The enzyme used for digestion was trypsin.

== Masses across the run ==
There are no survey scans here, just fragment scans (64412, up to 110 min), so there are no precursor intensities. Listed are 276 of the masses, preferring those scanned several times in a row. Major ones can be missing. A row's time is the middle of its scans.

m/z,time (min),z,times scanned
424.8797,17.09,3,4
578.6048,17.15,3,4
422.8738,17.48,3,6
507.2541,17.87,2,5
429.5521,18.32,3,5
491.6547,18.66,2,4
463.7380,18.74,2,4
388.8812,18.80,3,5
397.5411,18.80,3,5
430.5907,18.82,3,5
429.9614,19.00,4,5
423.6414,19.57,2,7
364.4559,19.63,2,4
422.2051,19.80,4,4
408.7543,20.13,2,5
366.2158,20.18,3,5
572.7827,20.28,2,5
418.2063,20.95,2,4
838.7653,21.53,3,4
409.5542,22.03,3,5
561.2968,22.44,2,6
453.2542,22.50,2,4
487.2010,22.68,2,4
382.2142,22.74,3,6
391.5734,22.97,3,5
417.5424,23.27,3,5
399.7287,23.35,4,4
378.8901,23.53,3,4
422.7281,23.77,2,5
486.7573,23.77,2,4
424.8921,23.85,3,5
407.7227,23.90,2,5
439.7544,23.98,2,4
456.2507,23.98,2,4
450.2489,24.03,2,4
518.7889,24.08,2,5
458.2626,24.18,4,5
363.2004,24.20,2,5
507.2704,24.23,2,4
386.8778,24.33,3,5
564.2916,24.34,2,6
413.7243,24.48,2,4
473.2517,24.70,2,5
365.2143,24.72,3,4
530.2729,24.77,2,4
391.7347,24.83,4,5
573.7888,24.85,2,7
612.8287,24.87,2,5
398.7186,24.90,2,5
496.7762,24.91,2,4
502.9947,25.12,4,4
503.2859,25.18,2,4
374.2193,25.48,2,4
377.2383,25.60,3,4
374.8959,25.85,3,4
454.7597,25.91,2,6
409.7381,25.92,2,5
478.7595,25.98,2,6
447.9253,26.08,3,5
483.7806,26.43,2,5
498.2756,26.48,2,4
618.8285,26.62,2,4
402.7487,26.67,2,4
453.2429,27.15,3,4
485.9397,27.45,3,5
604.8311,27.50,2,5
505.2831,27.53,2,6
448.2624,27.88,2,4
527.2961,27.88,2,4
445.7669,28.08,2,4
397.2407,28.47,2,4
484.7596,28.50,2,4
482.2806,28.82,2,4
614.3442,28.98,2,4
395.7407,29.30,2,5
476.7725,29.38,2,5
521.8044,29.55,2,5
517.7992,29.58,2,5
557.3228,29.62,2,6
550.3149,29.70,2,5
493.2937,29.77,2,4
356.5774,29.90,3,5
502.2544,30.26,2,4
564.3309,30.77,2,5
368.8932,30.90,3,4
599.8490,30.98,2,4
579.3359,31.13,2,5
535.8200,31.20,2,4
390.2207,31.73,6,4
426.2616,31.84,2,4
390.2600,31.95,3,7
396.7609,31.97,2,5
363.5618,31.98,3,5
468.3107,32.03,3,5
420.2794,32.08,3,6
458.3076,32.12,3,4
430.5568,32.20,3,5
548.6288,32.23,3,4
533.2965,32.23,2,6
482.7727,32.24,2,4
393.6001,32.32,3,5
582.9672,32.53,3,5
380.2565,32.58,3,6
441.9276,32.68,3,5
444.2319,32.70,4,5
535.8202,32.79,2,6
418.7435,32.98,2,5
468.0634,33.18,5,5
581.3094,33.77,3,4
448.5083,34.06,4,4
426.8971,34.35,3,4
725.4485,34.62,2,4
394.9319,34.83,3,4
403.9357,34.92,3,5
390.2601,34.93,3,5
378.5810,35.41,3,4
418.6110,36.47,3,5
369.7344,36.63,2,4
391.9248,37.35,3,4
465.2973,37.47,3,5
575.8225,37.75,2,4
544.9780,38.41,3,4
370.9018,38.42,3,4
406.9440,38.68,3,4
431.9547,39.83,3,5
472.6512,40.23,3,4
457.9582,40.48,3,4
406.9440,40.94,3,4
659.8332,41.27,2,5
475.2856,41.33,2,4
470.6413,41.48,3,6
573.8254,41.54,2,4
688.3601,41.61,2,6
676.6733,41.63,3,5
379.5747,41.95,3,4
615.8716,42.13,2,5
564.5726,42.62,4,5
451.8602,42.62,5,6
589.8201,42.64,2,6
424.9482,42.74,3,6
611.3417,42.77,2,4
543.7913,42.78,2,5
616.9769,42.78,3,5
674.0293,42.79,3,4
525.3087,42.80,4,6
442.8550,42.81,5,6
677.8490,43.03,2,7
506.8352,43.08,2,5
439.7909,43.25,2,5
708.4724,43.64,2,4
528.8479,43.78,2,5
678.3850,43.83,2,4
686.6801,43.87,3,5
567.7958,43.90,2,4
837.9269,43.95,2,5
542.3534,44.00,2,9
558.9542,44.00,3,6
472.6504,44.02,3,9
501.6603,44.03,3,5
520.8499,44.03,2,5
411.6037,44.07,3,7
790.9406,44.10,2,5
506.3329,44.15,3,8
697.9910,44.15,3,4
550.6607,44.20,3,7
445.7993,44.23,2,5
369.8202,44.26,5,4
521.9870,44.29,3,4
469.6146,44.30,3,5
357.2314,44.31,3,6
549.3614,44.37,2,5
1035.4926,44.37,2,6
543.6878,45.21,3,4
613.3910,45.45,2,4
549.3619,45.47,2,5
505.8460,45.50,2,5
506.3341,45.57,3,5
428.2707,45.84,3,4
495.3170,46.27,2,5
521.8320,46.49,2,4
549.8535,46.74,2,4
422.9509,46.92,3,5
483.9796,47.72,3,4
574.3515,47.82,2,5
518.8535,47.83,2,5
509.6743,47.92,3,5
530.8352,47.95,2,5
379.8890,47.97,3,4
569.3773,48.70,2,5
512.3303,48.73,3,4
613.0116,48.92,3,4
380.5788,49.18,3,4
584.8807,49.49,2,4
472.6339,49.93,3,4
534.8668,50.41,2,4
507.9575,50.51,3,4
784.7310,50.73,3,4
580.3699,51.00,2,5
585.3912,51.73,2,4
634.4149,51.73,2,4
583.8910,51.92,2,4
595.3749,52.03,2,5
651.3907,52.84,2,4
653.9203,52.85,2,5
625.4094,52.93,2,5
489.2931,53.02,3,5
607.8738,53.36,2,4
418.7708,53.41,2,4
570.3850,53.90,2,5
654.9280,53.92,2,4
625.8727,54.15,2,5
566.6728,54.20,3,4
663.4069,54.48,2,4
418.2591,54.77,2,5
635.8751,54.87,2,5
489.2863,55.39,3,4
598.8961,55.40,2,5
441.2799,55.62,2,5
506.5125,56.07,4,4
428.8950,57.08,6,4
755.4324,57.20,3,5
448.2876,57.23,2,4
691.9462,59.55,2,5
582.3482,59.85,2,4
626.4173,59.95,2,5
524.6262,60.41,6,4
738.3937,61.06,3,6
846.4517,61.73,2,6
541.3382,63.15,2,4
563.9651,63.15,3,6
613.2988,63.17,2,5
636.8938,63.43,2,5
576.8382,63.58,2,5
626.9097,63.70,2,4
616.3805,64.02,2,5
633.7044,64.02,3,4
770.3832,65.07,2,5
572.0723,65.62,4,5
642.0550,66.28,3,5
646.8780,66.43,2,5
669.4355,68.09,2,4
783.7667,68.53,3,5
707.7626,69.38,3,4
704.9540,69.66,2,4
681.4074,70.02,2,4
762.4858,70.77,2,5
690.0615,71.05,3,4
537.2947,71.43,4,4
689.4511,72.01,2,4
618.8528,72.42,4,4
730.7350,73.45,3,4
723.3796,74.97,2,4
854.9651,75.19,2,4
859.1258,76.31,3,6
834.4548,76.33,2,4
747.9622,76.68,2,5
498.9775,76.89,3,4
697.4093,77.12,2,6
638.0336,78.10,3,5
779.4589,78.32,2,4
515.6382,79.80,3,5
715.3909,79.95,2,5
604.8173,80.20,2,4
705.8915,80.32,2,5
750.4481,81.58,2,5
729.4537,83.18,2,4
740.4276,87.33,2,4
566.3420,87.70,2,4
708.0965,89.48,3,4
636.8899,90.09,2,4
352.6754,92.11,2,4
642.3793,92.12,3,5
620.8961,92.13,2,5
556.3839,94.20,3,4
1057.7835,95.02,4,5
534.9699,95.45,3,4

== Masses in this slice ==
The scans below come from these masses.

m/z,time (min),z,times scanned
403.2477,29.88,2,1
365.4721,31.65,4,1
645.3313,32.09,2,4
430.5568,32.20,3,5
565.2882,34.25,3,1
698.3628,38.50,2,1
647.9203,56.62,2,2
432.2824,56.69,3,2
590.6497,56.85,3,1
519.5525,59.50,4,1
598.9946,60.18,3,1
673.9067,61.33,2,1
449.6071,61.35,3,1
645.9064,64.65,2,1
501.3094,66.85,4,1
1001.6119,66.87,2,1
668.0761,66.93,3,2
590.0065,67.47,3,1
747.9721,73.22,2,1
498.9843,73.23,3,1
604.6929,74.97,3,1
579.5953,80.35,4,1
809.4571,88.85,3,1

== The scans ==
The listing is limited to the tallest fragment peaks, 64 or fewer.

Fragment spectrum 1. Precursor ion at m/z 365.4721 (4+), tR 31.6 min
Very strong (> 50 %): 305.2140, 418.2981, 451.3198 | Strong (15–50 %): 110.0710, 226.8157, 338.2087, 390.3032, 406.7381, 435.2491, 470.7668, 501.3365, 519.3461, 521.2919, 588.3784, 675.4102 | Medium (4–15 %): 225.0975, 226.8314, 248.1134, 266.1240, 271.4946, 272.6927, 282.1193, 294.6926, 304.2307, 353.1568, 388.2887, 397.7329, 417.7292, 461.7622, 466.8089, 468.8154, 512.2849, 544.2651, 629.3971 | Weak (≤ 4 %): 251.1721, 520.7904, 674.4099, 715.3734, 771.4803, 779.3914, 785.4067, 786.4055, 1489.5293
Matched peaks: 110.0710 imm. H, 225.0975 internal-HS, 266.1240 internal-AGH, 271.4946 y(4)+++, 282.1193 internal-GHS, 294.6926 y(2)++, 305.2140 cleaved tag, 338.2087 y(3)++, 353.1568 internal-AGHS, 390.3032 a(1), 397.7329 y(4)-H2O++, 406.7381 y(4)++, 418.2981 b(1), 435.2491 y(5)++, 451.3198 y(1), 461.7622 y(6)-H2O++, 470.7668 y(6)++, 501.3365 b(2)-H2O, 512.2849 y(7)-H2O++, 519.3461 b(2), 521.2919 y(7)++, 588.3784 y(2), 629.3971 b(4)-H2O, 675.4102 y(3)
Sequences that fit:
* (tmtpro)-LTAGHSHK(tmtpro) (99%)

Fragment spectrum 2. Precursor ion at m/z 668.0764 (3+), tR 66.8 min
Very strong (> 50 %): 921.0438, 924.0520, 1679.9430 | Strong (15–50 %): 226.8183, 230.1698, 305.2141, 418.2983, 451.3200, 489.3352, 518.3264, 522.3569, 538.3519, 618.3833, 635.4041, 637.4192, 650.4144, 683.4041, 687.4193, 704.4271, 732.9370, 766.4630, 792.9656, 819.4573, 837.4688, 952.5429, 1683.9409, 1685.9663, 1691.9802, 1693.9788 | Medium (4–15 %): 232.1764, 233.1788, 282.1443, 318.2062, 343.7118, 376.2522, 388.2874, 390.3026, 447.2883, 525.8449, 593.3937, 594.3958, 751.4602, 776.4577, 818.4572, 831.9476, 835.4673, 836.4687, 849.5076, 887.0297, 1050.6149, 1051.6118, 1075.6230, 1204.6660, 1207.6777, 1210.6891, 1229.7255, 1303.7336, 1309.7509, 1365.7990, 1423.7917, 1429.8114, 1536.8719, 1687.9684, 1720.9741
Matched peaks: 305.2141 cleaved tag, 390.3026 a(1), 418.2983 b(1), 451.3200 y(1), 489.3352 b(2), 525.8449 b(4)++, 538.3519 y(2), 618.3833 b(3), 637.4192 y(3), 683.4041 b(6)++, 732.9370 b(7)++, 766.4630 y(4), 776.4577 b(8)++, 792.9656 y(8)++, 952.5429 y(5), 1365.7990 b(6)
Sequences that fit:
* (tmtpro)-LAEK(tmtpro)WEVSK(tmtpro) (99%)

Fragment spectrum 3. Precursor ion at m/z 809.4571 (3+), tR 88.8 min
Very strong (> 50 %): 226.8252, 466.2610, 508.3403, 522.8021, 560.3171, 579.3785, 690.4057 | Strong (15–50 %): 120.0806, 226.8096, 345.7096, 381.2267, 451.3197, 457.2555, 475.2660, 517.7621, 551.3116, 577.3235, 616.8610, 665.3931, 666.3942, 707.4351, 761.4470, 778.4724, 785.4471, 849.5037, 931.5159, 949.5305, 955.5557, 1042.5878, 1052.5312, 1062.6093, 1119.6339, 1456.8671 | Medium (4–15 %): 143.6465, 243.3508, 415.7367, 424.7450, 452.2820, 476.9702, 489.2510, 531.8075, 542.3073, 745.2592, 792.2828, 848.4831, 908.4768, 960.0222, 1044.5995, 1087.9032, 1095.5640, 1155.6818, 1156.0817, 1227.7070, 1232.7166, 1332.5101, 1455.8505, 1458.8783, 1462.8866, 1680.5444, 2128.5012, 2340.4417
Matched peaks: 345.7096 y(4)-NH3++, 381.2267 y(5)-NH3++, 451.3197 y(1), 508.3403 y(2), 577.3235 b(3), 579.3785 y(3), 690.4057 b(4), 707.4351 y(4), 761.4470 b(5), 778.4724 y(5), 848.4831 b(6), 849.5037 y(6), 931.5159 b(7)-H2O, 949.5305 b(7), 1044.5995 b(8)-H2O, 1062.6093 b(8), 1095.5640 y(8), 1119.6339 b(9), 1232.7166 b(10)
Sequences that fit:
* (tmtpro)-NSAIASTIGLVDMAAQAGK(tmtpro) (99%)

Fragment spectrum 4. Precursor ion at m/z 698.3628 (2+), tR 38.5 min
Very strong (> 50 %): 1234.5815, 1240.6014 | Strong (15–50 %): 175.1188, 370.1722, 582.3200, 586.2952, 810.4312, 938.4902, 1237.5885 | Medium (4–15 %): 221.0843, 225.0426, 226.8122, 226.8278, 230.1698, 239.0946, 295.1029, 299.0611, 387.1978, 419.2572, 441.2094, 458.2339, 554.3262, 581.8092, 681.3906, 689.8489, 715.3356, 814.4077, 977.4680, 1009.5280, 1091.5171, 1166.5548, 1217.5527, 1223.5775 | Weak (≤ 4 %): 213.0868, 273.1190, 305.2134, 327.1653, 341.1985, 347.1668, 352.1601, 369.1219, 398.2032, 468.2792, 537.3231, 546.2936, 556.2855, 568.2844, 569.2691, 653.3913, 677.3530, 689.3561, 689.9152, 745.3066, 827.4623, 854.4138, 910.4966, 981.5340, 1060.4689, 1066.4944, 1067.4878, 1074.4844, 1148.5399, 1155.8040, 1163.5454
Matched peaks: 175.1188 y(1), 273.1190 y(2)-NH3, 305.2134 cleaved tag, 370.1722 y(3)-NH3, 387.1978 y(3), 419.2572 b(1), 441.2094 y(4)-NH3, 458.2339 y(4), 554.3262 a(2), 568.2844 y(5)-H2O, 569.2691 y(5)-NH3, 582.3200 b(2), 586.2952 y(5), 653.3913 a(3), 681.3906 b(3), 689.3561 p-H2O++, 689.8489 p-NH3++, 715.3356 y(6), 810.4312 b(4), 814.4077 y(7), 910.4966 a(5), 938.4902 b(5), 977.4680 y(8), 981.5340 a(6), 1009.5280 b(6)
Sequences that fit:
* (tmtpro)-NYVEQAPDR (99%)

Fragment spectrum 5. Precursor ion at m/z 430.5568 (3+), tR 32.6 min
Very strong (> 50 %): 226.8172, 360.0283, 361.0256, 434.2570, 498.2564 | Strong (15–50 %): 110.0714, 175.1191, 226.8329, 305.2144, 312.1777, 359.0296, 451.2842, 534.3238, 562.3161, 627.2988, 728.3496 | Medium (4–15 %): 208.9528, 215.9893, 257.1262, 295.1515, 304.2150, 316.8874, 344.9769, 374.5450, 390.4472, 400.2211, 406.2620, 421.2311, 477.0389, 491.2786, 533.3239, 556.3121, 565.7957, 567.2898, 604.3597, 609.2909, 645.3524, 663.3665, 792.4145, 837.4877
Matched peaks: 110.0714 imm. H, 175.1191 y(1), 295.1515 y(2)-NH3, 305.2144 cleaved tag, 312.1777 y(2), 406.2620 a(1), 434.2570 b(1), 498.2564 y(3), 534.3238 a(2), 562.3161 b(2), 609.2909 y(4)-H2O, 627.2988 y(4), 645.3524 b(3)-H2O, 663.3665 b(3), 728.3496 y(5), 792.4145 b(4)
Sequences that fit:
* (tmtpro)-EQTEWHR (99%)

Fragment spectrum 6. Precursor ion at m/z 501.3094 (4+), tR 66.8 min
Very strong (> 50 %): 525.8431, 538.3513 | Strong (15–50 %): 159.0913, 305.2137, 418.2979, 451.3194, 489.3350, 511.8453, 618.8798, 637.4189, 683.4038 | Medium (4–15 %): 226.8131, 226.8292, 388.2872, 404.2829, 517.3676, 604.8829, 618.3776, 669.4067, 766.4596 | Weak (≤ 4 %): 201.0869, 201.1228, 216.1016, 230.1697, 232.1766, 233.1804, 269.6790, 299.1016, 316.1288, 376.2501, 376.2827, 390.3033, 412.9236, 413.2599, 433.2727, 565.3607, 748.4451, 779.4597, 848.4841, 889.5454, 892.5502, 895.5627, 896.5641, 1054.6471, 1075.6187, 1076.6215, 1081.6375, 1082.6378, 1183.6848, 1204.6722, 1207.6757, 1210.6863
The same neutral mass as scan 2, in a different charge state and at about the same time. The peaks in common include that scan's b(2), b(3), b(4)++, b(6)++, y(1), y(2), y(3) and y(4).
Matched peaks: 159.0913 imm. W, 201.0869 internal-AE, 269.6790 y(2)++, 305.2137 cleaved tag, 316.1288 internal-WE, 390.3033 a(1), 418.2979 b(1), 451.3194 y(1), 489.3350 b(2), 525.8431 b(4)++, 538.3513 y(2), 618.3776 b(3), 618.8798 b(5)++, 637.4189 y(3), 683.4038 b(6)++, 748.4451 y(4)-H2O, 766.4596 y(4)
Sequences that fit:
* (tmtpro)-LAEK(tmtpro)WEVSK(tmtpro) (99%)

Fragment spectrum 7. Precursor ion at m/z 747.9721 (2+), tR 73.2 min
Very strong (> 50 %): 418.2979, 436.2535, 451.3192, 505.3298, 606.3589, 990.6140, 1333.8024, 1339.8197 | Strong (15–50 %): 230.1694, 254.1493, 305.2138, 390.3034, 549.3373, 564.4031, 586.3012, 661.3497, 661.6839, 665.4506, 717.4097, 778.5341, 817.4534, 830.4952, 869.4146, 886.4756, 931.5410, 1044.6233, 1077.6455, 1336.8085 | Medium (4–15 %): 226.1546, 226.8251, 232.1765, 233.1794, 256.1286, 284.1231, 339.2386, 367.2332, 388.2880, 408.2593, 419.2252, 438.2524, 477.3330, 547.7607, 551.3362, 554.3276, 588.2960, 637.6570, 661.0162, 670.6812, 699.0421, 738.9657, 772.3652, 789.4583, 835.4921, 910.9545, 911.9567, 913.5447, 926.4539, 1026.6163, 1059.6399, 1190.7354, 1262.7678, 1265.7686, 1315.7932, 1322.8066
Matched peaks: 305.2138 cleaved tag, 390.3034 a(1), 418.2979 b(1), 451.3192 y(1), 477.3330 a(2), 505.3298 b(2), 564.4031 y(2), 665.4506 y(3), 717.4097 b(4), 738.9657 p-H2O++, 778.5341 y(4), 830.4952 b(5), 931.5410 b(6), 990.6140 y(6), 1026.6163 b(7)-H2O, 1044.6233 b(7), 1059.6399 y(7)-H2O, 1077.6455 y(7)
Sequences that fit:
* (tmtpro)-LSPDLTLK(tmtpro) (99%)

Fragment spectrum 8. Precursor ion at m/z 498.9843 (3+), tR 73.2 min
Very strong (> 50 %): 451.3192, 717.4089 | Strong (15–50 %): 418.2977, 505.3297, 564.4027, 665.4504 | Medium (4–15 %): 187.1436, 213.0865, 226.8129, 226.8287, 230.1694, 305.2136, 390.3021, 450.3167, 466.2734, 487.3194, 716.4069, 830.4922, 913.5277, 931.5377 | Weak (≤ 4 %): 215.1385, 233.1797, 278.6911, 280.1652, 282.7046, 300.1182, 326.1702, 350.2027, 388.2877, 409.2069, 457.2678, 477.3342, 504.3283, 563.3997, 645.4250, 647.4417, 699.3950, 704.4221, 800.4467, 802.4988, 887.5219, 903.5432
Same neutral mass as scan 7, in a different charge state and at about the same time. The peaks in common include scan 7's b(1), b(2), b(4), b(5), b(6), y(1), y(2) and y(3).
Matched peaks: 187.1436 internal-LT-CO, 213.0865 internal-PD, 215.1385 internal-LT, 282.7046 y(2)++, 300.1182 internal-SPD, 305.2136 cleaved tag, 326.1702 internal-PDL, 390.3021 a(1), 418.2977 b(1), 451.3192 y(1), 477.3342 a(2), 487.3194 b(2)-H2O, 505.3297 b(2), 564.4027 y(2), 647.4417 y(3)-H2O, 665.4504 y(3), 699.3950 b(4)-H2O, 717.4089 b(4), 802.4988 a(5), 830.4922 b(5), 903.5432 a(6), 913.5277 b(6)-H2O, 931.5377 b(6)
Sequences that fit:
* (tmtpro)-LSPDLTLK(tmtpro) (99%)

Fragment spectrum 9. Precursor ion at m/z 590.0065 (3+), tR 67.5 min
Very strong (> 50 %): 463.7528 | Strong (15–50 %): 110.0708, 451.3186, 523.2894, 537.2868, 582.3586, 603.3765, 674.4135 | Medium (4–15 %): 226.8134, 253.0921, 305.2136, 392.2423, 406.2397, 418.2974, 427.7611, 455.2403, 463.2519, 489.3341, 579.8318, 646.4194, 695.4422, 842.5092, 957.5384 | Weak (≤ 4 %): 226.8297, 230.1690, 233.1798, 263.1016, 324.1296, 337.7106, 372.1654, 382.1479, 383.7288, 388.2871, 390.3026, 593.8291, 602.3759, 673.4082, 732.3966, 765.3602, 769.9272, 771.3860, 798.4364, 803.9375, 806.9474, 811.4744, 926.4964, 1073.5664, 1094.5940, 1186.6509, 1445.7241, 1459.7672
Matched peaks: 110.0708 imm. H, 253.0921 internal-HD, 263.1016 internal-DF, 305.2136 cleaved tag, 324.1296 internal-AHD, 390.3026 a(1), 406.2397 b(5)++, 418.2974 b(1), 451.3186 y(1), 455.2403 b(6)-NH3++, 463.7528 b(6)++, 489.3341 b(2), 537.2868 b(7)++, 582.3586 y(2), 593.8291 b(8)++, 603.3765 b(3), 646.4194 a(4), 674.4135 b(4), 695.4422 y(3), 811.4744 b(5), 842.5092 y(4), 926.4964 b(6), 957.5384 y(5), 1073.5664 b(7), 1094.5940 y(6), 1186.6509 b(8)
Sequences that fit:
* (tmtpro)-LANAHDFIMK(tmtpro) (99%)

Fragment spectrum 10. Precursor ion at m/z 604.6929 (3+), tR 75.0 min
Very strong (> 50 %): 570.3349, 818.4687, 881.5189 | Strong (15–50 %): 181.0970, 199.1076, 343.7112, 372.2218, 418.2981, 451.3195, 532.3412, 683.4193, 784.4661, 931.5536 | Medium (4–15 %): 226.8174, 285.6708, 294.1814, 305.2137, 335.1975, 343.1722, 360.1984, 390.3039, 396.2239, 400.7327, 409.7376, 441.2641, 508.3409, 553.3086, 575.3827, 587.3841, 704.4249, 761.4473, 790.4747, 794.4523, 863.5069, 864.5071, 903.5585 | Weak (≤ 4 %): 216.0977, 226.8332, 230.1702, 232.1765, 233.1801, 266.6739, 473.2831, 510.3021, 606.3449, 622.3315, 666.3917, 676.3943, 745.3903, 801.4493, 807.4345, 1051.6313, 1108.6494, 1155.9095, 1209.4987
Matched peaks: 181.0970 internal-PT-H2O, 199.1076 internal-PT, 216.0977 internal-TGG, 285.6708 y(5)++, 305.2137 cleaved tag, 343.1722 y(3)-NH3, 360.1984 y(3), 390.3039 a(1), 396.2239 internal-PINA, 418.2981 b(1), 441.2641 y(8)++, 473.2831 y(4), 532.3412 b(2), 553.3086 y(5)-NH3, 570.3349 y(5), 575.3827 a(3), 666.3917 y(6)-NH3, 683.4193 y(6), 704.4249 b(4), 761.4473 b(5), 784.4661 y(7), 790.4747 a(6), 801.4493 b(6)-NH3, 818.4687 b(6), 863.5069 y(8)-H2O, 864.5071 y(8)-H2O M+1, 881.5189 y(8), 903.5585 a(7), 931.5536 b(7), 1051.6313 y(10), 1108.6494 y(11)
Sequences that fit:
* (tmtpro)-INATGGLPTIPINAR (99%)

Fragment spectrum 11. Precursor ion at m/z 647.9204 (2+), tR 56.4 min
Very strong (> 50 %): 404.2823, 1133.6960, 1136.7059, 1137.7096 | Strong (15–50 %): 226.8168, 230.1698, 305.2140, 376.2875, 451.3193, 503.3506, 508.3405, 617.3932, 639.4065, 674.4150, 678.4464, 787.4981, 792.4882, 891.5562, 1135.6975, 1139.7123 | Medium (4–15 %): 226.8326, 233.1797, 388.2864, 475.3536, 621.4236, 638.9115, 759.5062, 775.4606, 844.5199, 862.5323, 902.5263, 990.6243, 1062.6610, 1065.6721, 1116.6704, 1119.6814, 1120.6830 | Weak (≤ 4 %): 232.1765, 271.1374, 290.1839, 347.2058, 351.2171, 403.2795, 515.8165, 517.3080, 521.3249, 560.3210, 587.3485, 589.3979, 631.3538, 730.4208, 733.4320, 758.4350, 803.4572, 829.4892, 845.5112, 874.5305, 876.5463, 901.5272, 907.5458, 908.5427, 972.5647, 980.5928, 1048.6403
Matched peaks: 271.1374 internal-VNG, 305.2140 cleaved tag, 376.2875 a(1), 404.2823 b(1), 451.3193 y(1), 475.3536 a(2), 503.3506 b(2), 508.3405 y(2), 589.3979 a(3), 617.3932 b(3), 621.4236 y(3), 638.9115 p-H2O++, 639.4065 p-NH3++, 674.4150 b(4), 678.4464 y(4), 759.5062 a(5), 775.4606 y(5)-NH3, 787.4981 b(5), 792.4882 y(5), 844.5199 b(6), 874.5305 y(6)-NH3, 891.5562 y(6)
Sequences that fit:
* (tmtpro)-VVNGLGK(tmtpro) (99%)

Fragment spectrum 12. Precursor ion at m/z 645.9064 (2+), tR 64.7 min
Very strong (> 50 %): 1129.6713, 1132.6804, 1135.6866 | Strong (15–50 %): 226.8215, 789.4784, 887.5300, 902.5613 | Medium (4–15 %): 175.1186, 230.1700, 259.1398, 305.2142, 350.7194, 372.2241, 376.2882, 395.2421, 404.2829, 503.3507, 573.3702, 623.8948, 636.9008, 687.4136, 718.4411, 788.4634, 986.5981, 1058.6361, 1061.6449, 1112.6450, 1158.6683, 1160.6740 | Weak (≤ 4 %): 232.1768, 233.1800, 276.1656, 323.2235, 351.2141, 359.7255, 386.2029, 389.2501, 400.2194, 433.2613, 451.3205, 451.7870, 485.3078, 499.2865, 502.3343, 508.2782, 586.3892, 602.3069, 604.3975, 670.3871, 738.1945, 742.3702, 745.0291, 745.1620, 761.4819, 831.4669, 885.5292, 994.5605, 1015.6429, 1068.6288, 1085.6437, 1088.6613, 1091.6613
Matched peaks: 175.1186 y(1), 259.1398 y(2)-NH3, 276.1656 y(2), 305.2142 cleaved tag, 372.2241 y(3)-NH3, 376.2882 a(1), 386.2029 internal-VTNA, 389.2501 y(3), 400.2194 internal-TNAL, 404.2829 b(1), 485.3078 y(4)-NH3, 502.3343 y(4), 503.3507 b(2), 573.3702 y(5), 586.3892 b(3)-H2O, 604.3975 b(3), 636.9008 p-H2O++, 670.3871 y(6)-NH3, 687.4136 y(6), 718.4411 b(4), 761.4819 a(5), 788.4634 y(7), 789.4784 b(5), 885.5292 b(6)-NH3, 887.5300 y(8), 902.5613 b(6), 1015.6429 b(7)
Sequences that fit:
* (tmtpro)-VVTNALLTR (99%)

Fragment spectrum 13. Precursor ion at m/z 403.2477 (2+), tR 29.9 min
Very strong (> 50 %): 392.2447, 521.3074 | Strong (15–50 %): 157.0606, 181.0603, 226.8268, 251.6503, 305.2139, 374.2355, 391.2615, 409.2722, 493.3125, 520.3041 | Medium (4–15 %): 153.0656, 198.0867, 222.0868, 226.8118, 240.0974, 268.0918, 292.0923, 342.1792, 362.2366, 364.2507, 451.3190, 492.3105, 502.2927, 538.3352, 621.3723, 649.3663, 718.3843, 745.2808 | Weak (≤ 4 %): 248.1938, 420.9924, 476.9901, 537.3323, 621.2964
Matched peaks: none
Sequences that fit: unassigned

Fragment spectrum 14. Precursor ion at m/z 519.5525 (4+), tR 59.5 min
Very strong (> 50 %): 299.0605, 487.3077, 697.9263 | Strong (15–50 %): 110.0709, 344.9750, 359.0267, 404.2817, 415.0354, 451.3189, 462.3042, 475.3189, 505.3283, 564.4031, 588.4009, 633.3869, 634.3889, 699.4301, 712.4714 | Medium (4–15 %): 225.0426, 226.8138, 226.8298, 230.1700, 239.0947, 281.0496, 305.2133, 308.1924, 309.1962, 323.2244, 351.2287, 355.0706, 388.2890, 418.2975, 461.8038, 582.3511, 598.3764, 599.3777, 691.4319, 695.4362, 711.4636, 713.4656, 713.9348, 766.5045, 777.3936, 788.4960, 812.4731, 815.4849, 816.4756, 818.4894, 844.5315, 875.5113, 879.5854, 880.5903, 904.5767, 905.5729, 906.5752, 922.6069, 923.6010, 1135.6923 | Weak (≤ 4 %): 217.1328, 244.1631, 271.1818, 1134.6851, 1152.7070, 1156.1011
Matched peaks: 110.0709 imm. H, 305.2133 cleaved tag, 351.2287 y(3)++, 418.2975 b(1), 451.3189 y(1), 475.3189 b(2), 564.4031 y(2), 588.4009 b(3), 788.4960 y(4), 818.4894 b(5), 875.5113 b(6)
Sequences that fit:
* (tmtpro)-LGLTEGHFQSHLK(tmtpro) (99%)

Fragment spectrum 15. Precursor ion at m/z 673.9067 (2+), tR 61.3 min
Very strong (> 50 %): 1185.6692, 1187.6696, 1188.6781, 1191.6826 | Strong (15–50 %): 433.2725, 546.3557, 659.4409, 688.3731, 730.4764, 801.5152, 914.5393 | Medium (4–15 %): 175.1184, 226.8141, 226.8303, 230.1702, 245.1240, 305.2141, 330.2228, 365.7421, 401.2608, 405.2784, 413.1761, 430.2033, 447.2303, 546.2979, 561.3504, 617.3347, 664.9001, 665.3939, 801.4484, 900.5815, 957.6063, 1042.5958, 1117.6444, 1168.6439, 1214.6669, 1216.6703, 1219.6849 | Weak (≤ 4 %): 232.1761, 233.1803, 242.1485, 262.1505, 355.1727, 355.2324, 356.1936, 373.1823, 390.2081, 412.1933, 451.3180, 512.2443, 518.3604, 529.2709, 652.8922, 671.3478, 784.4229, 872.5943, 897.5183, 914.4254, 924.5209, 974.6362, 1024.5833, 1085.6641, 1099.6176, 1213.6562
Matched peaks: 175.1184 y(1), 242.1485 internal-AAV, 245.1240 y(2)-NH3, 262.1505 y(2), 305.2141 cleaved tag, 355.2324 internal-LAAV, 356.1936 internal-AVGQ, 373.1823 y(3)-NH3, 390.2081 y(3), 405.2784 a(1), 430.2033 y(4)-NH3, 433.2725 b(1), 447.2303 y(4), 518.3604 a(2), 529.2709 y(5)-NH3, 546.2979 y(5), 546.3557 b(2), 617.3347 y(6), 659.4409 b(3), 664.9001 p-H2O++, 665.3939 p-NH3++, 671.3478 y(7)-NH3, 688.3731 y(7), 730.4764 b(4), 784.4229 y(8)-NH3, 801.4484 y(8), 801.5152 b(5), 897.5183 y(9)-NH3, 900.5815 b(6), 914.5393 y(9), 957.6063 b(7), 1085.6641 b(8)
Sequences that fit:
* (tmtpro)-QLLAAVGQSR (99%)

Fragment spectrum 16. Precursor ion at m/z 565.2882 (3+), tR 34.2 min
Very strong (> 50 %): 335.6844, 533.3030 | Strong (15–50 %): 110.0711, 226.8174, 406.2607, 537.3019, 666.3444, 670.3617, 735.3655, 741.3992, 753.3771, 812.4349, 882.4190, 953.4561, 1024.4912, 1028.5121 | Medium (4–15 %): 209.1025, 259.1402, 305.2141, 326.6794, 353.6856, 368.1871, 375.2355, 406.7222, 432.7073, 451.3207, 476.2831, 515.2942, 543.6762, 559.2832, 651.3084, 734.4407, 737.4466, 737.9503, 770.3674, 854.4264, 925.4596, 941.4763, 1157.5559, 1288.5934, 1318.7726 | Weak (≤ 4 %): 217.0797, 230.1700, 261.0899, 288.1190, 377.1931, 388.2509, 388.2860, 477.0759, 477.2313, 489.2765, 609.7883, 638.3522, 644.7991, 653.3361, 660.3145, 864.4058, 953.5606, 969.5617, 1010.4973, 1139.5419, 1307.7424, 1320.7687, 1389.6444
Matched peaks: 110.0711 imm. H, 209.1025 internal-AH, 217.0797 internal-ES, 259.1402 y(2)-NH3, 261.0899 internal-ME, 288.1190 internal-SEA, 305.2141 cleaved tag, 326.6794 y(6)-H2O++, 335.6844 y(6)++, 375.2355 y(3), 406.2607 b(1), 406.7222 y(8)++, 476.2831 y(4), 515.2942 y(5)-H2O, 533.3030 y(5), 537.3019 b(2), 559.2832 p-H2O+++, 609.7883 b(9)++, 638.3522 a(3), 644.7991 y(12)++, 651.3084 b(10)-H2O++, 653.3361 y(6)-NH3, 660.3145 b(10)++, 666.3444 b(3), 670.3617 y(6), 735.3655 b(4)-H2O, 741.3992 y(7), 753.3771 b(4), 812.4349 y(8), 854.4264 a(5), 864.4058 b(5)-H2O, 882.4190 b(5), 925.4596 a(6), 941.4763 y(9), 953.4561 b(6), 1010.4973 y(10)-H2O, 1024.4912 b(7), 1028.5121 y(10), 1139.5419 y(11)-H2O, 1157.5559 y(11), 1288.5934 y(12)
Sequences that fit:
* (tmtpro)-TMESEAAHGTVTR (99%)

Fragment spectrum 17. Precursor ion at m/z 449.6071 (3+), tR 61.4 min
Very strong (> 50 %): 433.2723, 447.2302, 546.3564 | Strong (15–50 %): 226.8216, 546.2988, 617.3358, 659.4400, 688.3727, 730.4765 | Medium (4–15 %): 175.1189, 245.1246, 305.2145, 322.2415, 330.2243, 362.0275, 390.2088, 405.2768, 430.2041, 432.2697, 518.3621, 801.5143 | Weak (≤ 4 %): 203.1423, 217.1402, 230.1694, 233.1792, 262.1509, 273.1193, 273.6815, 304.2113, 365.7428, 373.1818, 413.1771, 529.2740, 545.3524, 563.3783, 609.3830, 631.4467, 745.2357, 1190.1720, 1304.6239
The same neutral mass as scan 15, at another charge and at about the same time. The peaks in common include that scan's b(5), y(1), y(2), y(3), y(4), y(5), y(6) and y(7).
Matched peaks: 175.1189 y(1), 245.1246 y(2)-NH3, 262.1509 y(2), 273.1193 internal-GQS, 305.2145 cleaved tag, 373.1818 y(3)-NH3, 390.2088 y(3), 405.2768 a(1), 430.2041 y(4)-NH3, 433.2723 b(1), 447.2302 y(4), 518.3621 a(2), 529.2740 y(5)-NH3, 546.2988 y(5), 546.3564 b(2), 617.3358 y(6), 631.4467 a(3), 659.4400 b(3), 688.3727 y(7), 730.4765 b(4), 801.5143 b(5)
Sequences that fit:
* (tmtpro)-QLLAAVGQSR (99%)

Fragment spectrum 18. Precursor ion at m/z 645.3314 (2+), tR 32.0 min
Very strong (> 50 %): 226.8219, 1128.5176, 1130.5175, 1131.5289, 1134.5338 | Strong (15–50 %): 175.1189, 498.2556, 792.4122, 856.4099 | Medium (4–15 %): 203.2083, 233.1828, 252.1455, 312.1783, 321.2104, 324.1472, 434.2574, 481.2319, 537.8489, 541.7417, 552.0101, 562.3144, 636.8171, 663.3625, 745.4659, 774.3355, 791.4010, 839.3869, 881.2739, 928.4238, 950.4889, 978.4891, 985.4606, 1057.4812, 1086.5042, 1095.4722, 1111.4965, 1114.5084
Same neutral mass as scan 5, at another charge. The peaks in common include scan 5's b(1), b(2), b(3), b(4), y(1), y(2) and y(3).
Matched peaks: 175.1189 y(1), 312.1783 y(2), 434.2574 b(1), 481.2319 y(3)-NH3, 498.2556 y(3), 562.3144 b(2), 636.8171 p-NH3++, 663.3625 b(3), 792.4122 b(4), 839.3869 y(6)-NH3, 856.4099 y(6), 950.4889 a(5), 978.4891 b(5)
Sequences that fit:
* (tmtpro)-EQTEWHR (99%)

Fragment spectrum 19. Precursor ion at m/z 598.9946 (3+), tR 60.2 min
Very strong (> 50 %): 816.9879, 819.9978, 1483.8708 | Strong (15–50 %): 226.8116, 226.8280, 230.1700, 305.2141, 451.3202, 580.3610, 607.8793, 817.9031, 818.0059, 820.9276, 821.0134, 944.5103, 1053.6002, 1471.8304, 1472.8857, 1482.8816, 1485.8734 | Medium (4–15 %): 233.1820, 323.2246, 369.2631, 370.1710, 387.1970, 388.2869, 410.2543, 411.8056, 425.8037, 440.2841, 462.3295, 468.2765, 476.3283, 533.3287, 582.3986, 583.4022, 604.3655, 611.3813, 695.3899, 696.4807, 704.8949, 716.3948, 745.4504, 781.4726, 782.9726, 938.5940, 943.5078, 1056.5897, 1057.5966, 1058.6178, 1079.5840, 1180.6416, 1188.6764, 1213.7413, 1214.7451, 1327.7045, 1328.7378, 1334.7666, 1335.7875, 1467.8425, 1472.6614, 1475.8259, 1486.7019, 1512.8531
Matched peaks: 305.2141 cleaved tag, 370.1710 y(3)-NH3, 387.1970 y(3), 410.2543 y(4)++, 440.2841 a(1), 468.2765 b(1), 704.8949 b(6)++, 716.3948 b(3), 1079.5840 y(6), 1180.6416 y(7), 1327.7045 y(8)
Sequences that fit:
* (tmtpro)-YFTMEK(tmtpro)PDR (90%)

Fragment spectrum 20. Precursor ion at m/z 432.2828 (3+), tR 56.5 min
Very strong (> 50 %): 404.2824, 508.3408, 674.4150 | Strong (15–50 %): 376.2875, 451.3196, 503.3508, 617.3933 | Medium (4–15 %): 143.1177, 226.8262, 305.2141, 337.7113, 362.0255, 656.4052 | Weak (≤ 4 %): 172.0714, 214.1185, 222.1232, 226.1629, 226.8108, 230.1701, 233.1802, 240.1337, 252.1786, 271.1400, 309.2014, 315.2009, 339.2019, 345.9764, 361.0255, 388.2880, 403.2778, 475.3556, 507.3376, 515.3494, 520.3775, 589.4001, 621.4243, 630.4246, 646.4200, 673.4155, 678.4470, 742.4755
The same neutral mass as scan 11, at another charge and at about the same time. Shared peaks include scan 11's b(1), b(2), b(3), b(4), y(1), y(2), y(3) and y(4).
Matched peaks: 172.0714 internal-NG, 214.1185 internal-VN, 226.1629 y(1)++, 271.1400 internal-VNG, 305.2141 cleaved tag, 376.2875 a(1), 404.2824 b(1), 451.3196 y(1), 475.3556 a(2), 503.3508 b(2), 508.3408 y(2), 589.4001 a(3), 617.3933 b(3), 621.4243 y(3), 646.4200 a(4), 656.4052 b(4)-H2O, 674.4150 b(4), 678.4470 y(4)
Sequences that fit:
* (tmtpro)-VVNGLGK(tmtpro) (99%)

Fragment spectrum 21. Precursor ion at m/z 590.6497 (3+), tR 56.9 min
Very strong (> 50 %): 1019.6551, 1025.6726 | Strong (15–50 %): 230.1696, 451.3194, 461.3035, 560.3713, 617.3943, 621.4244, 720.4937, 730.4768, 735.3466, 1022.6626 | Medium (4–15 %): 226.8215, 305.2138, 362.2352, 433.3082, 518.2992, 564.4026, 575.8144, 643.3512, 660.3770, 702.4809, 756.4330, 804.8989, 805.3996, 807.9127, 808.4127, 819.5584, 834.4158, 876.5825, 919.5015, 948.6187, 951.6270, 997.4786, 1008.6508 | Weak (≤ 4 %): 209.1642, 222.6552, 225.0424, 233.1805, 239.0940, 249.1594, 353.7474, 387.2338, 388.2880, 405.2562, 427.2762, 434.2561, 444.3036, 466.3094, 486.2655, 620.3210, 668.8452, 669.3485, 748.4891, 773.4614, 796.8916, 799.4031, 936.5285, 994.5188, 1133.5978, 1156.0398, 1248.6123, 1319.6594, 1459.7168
Matched peaks: 222.6552 y(3)++, 305.2138 cleaved tag, 387.2338 y(6)++, 427.2762 y(3)-NH3, 434.2561 b(1), 444.3036 y(3), 518.2992 y(8)++, 575.8144 y(9)++, 620.3210 b(3), 643.3512 y(5)-NH3, 660.3770 y(5), 668.8452 y(11)++, 669.3485 y(11)++ M+1, 735.3466 b(4), 756.4330 y(6)-NH3, 773.4614 y(6), 834.4158 b(5), 919.5015 y(7)-NH3, 936.5285 y(7), 997.4786 b(6), 1133.5978 y(9)-NH3, 1248.6123 y(10)-NH3, 1319.6594 y(11)-NH3
Sequences that fit:
* (tmtpro)-EADDVYISELRR (99%)

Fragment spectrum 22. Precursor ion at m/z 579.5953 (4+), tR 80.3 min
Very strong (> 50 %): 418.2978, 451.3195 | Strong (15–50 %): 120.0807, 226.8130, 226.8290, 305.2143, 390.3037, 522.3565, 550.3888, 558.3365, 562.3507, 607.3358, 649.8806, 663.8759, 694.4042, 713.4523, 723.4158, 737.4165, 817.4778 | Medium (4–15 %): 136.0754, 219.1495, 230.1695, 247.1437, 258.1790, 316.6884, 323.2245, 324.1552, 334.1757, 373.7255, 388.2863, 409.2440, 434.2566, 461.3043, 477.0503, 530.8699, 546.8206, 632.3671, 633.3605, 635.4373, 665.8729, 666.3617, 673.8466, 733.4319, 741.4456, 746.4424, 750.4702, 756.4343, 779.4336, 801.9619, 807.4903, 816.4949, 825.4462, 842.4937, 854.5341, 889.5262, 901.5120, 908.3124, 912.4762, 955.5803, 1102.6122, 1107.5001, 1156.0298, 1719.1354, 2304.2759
Matched peaks: 136.0754 imm. Y, 305.2143 cleaved tag, 324.1552 internal-PPE, 390.3037 a(1), 418.2978 b(1), 451.3195 y(1), 546.8206 y(6)++, 550.3888 y(2), 633.3605 y(13)+++, 665.8729 y(8)-H2O++, 666.3617 y(8)-NH3++, 713.4523 y(3), 741.4456 b(4), 801.9619 b(11)++, 842.4937 y(4), 854.5341 b(5), 955.5803 y(5)
Sequences that fit:
* (tmtpro)-IPPELLQQHLEYVK(tmtpro) (99%)

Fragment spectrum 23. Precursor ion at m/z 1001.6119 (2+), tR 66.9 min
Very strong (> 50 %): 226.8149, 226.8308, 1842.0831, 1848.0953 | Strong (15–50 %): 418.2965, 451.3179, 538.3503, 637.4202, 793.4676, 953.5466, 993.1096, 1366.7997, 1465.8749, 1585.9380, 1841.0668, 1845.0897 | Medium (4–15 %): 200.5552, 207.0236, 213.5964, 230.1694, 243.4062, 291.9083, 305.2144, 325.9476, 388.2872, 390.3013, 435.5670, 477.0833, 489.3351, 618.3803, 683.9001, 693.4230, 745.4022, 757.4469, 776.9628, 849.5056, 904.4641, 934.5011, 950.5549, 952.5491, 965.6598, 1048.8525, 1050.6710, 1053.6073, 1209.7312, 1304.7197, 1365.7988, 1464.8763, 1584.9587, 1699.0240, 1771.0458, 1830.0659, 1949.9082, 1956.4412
Same neutral mass as scan 6, at another charge and at about the same time. Shared peaks include that scan's b(1), b(2), b(3), y(1), y(2) and y(3).
Matched peaks: 305.2144 cleaved tag, 390.3013 a(1), 418.2965 b(1), 451.3179 y(1), 489.3351 b(2), 538.3503 y(2), 618.3803 b(3), 637.4202 y(3), 757.4469 y(7)++, 952.5491 y(5), 953.5466 y(5) M+1, 993.1096 p-NH3++, 1050.6710 b(4), 1365.7988 b(6), 1366.7997 b(6) M+1, 1464.8763 b(7)
Sequences that fit:
* (tmtpro)-LAEK(tmtpro)WEVSK(tmtpro) (99%)

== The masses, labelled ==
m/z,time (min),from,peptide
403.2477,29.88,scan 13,unlabelled
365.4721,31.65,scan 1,(tmtpro)-LTAGHSHK(tmtpro)
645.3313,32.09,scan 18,(tmtpro)-EQTEWHR
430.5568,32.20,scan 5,(tmtpro)-EQTEWHR
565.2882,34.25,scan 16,(tmtpro)-TMESEAAHGTVTR
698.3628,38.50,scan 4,(tmtpro)-NYVEQAPDR
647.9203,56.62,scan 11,(tmtpro)-VVNGLGK(tmtpro)
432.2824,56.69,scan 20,(tmtpro)-VVNGLGK(tmtpro)
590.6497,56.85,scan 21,(tmtpro)-EADDVYISELRR
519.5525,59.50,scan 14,(tmtpro)-LGLTEGHFQSHLK(tmtpro)
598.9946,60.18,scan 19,(tmtpro)-YFTMEK(tmtpro)PDR
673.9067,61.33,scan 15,(tmtpro)-QLLAAVGQSR
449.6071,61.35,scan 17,(tmtpro)-QLLAAVGQSR
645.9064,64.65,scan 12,(tmtpro)-VVTNALLTR
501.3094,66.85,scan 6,(tmtpro)-LAEK(tmtpro)WEVSK(tmtpro)
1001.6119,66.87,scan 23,(tmtpro)-LAEK(tmtpro)WEVSK(tmtpro)
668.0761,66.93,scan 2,(tmtpro)-LAEK(tmtpro)WEVSK(tmtpro)
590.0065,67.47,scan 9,(tmtpro)-LANAHDFIMK(tmtpro)
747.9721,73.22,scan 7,(tmtpro)-LSPDLTLK(tmtpro)
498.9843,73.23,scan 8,(tmtpro)-LSPDLTLK(tmtpro)
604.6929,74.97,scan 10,(tmtpro)-INATGGLPTIPINAR
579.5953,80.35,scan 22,(tmtpro)-IPPELLQQHLEYVK(tmtpro)
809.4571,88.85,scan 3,(tmtpro)-NSAIASTIGLVDMAAQAGK(tmtpro)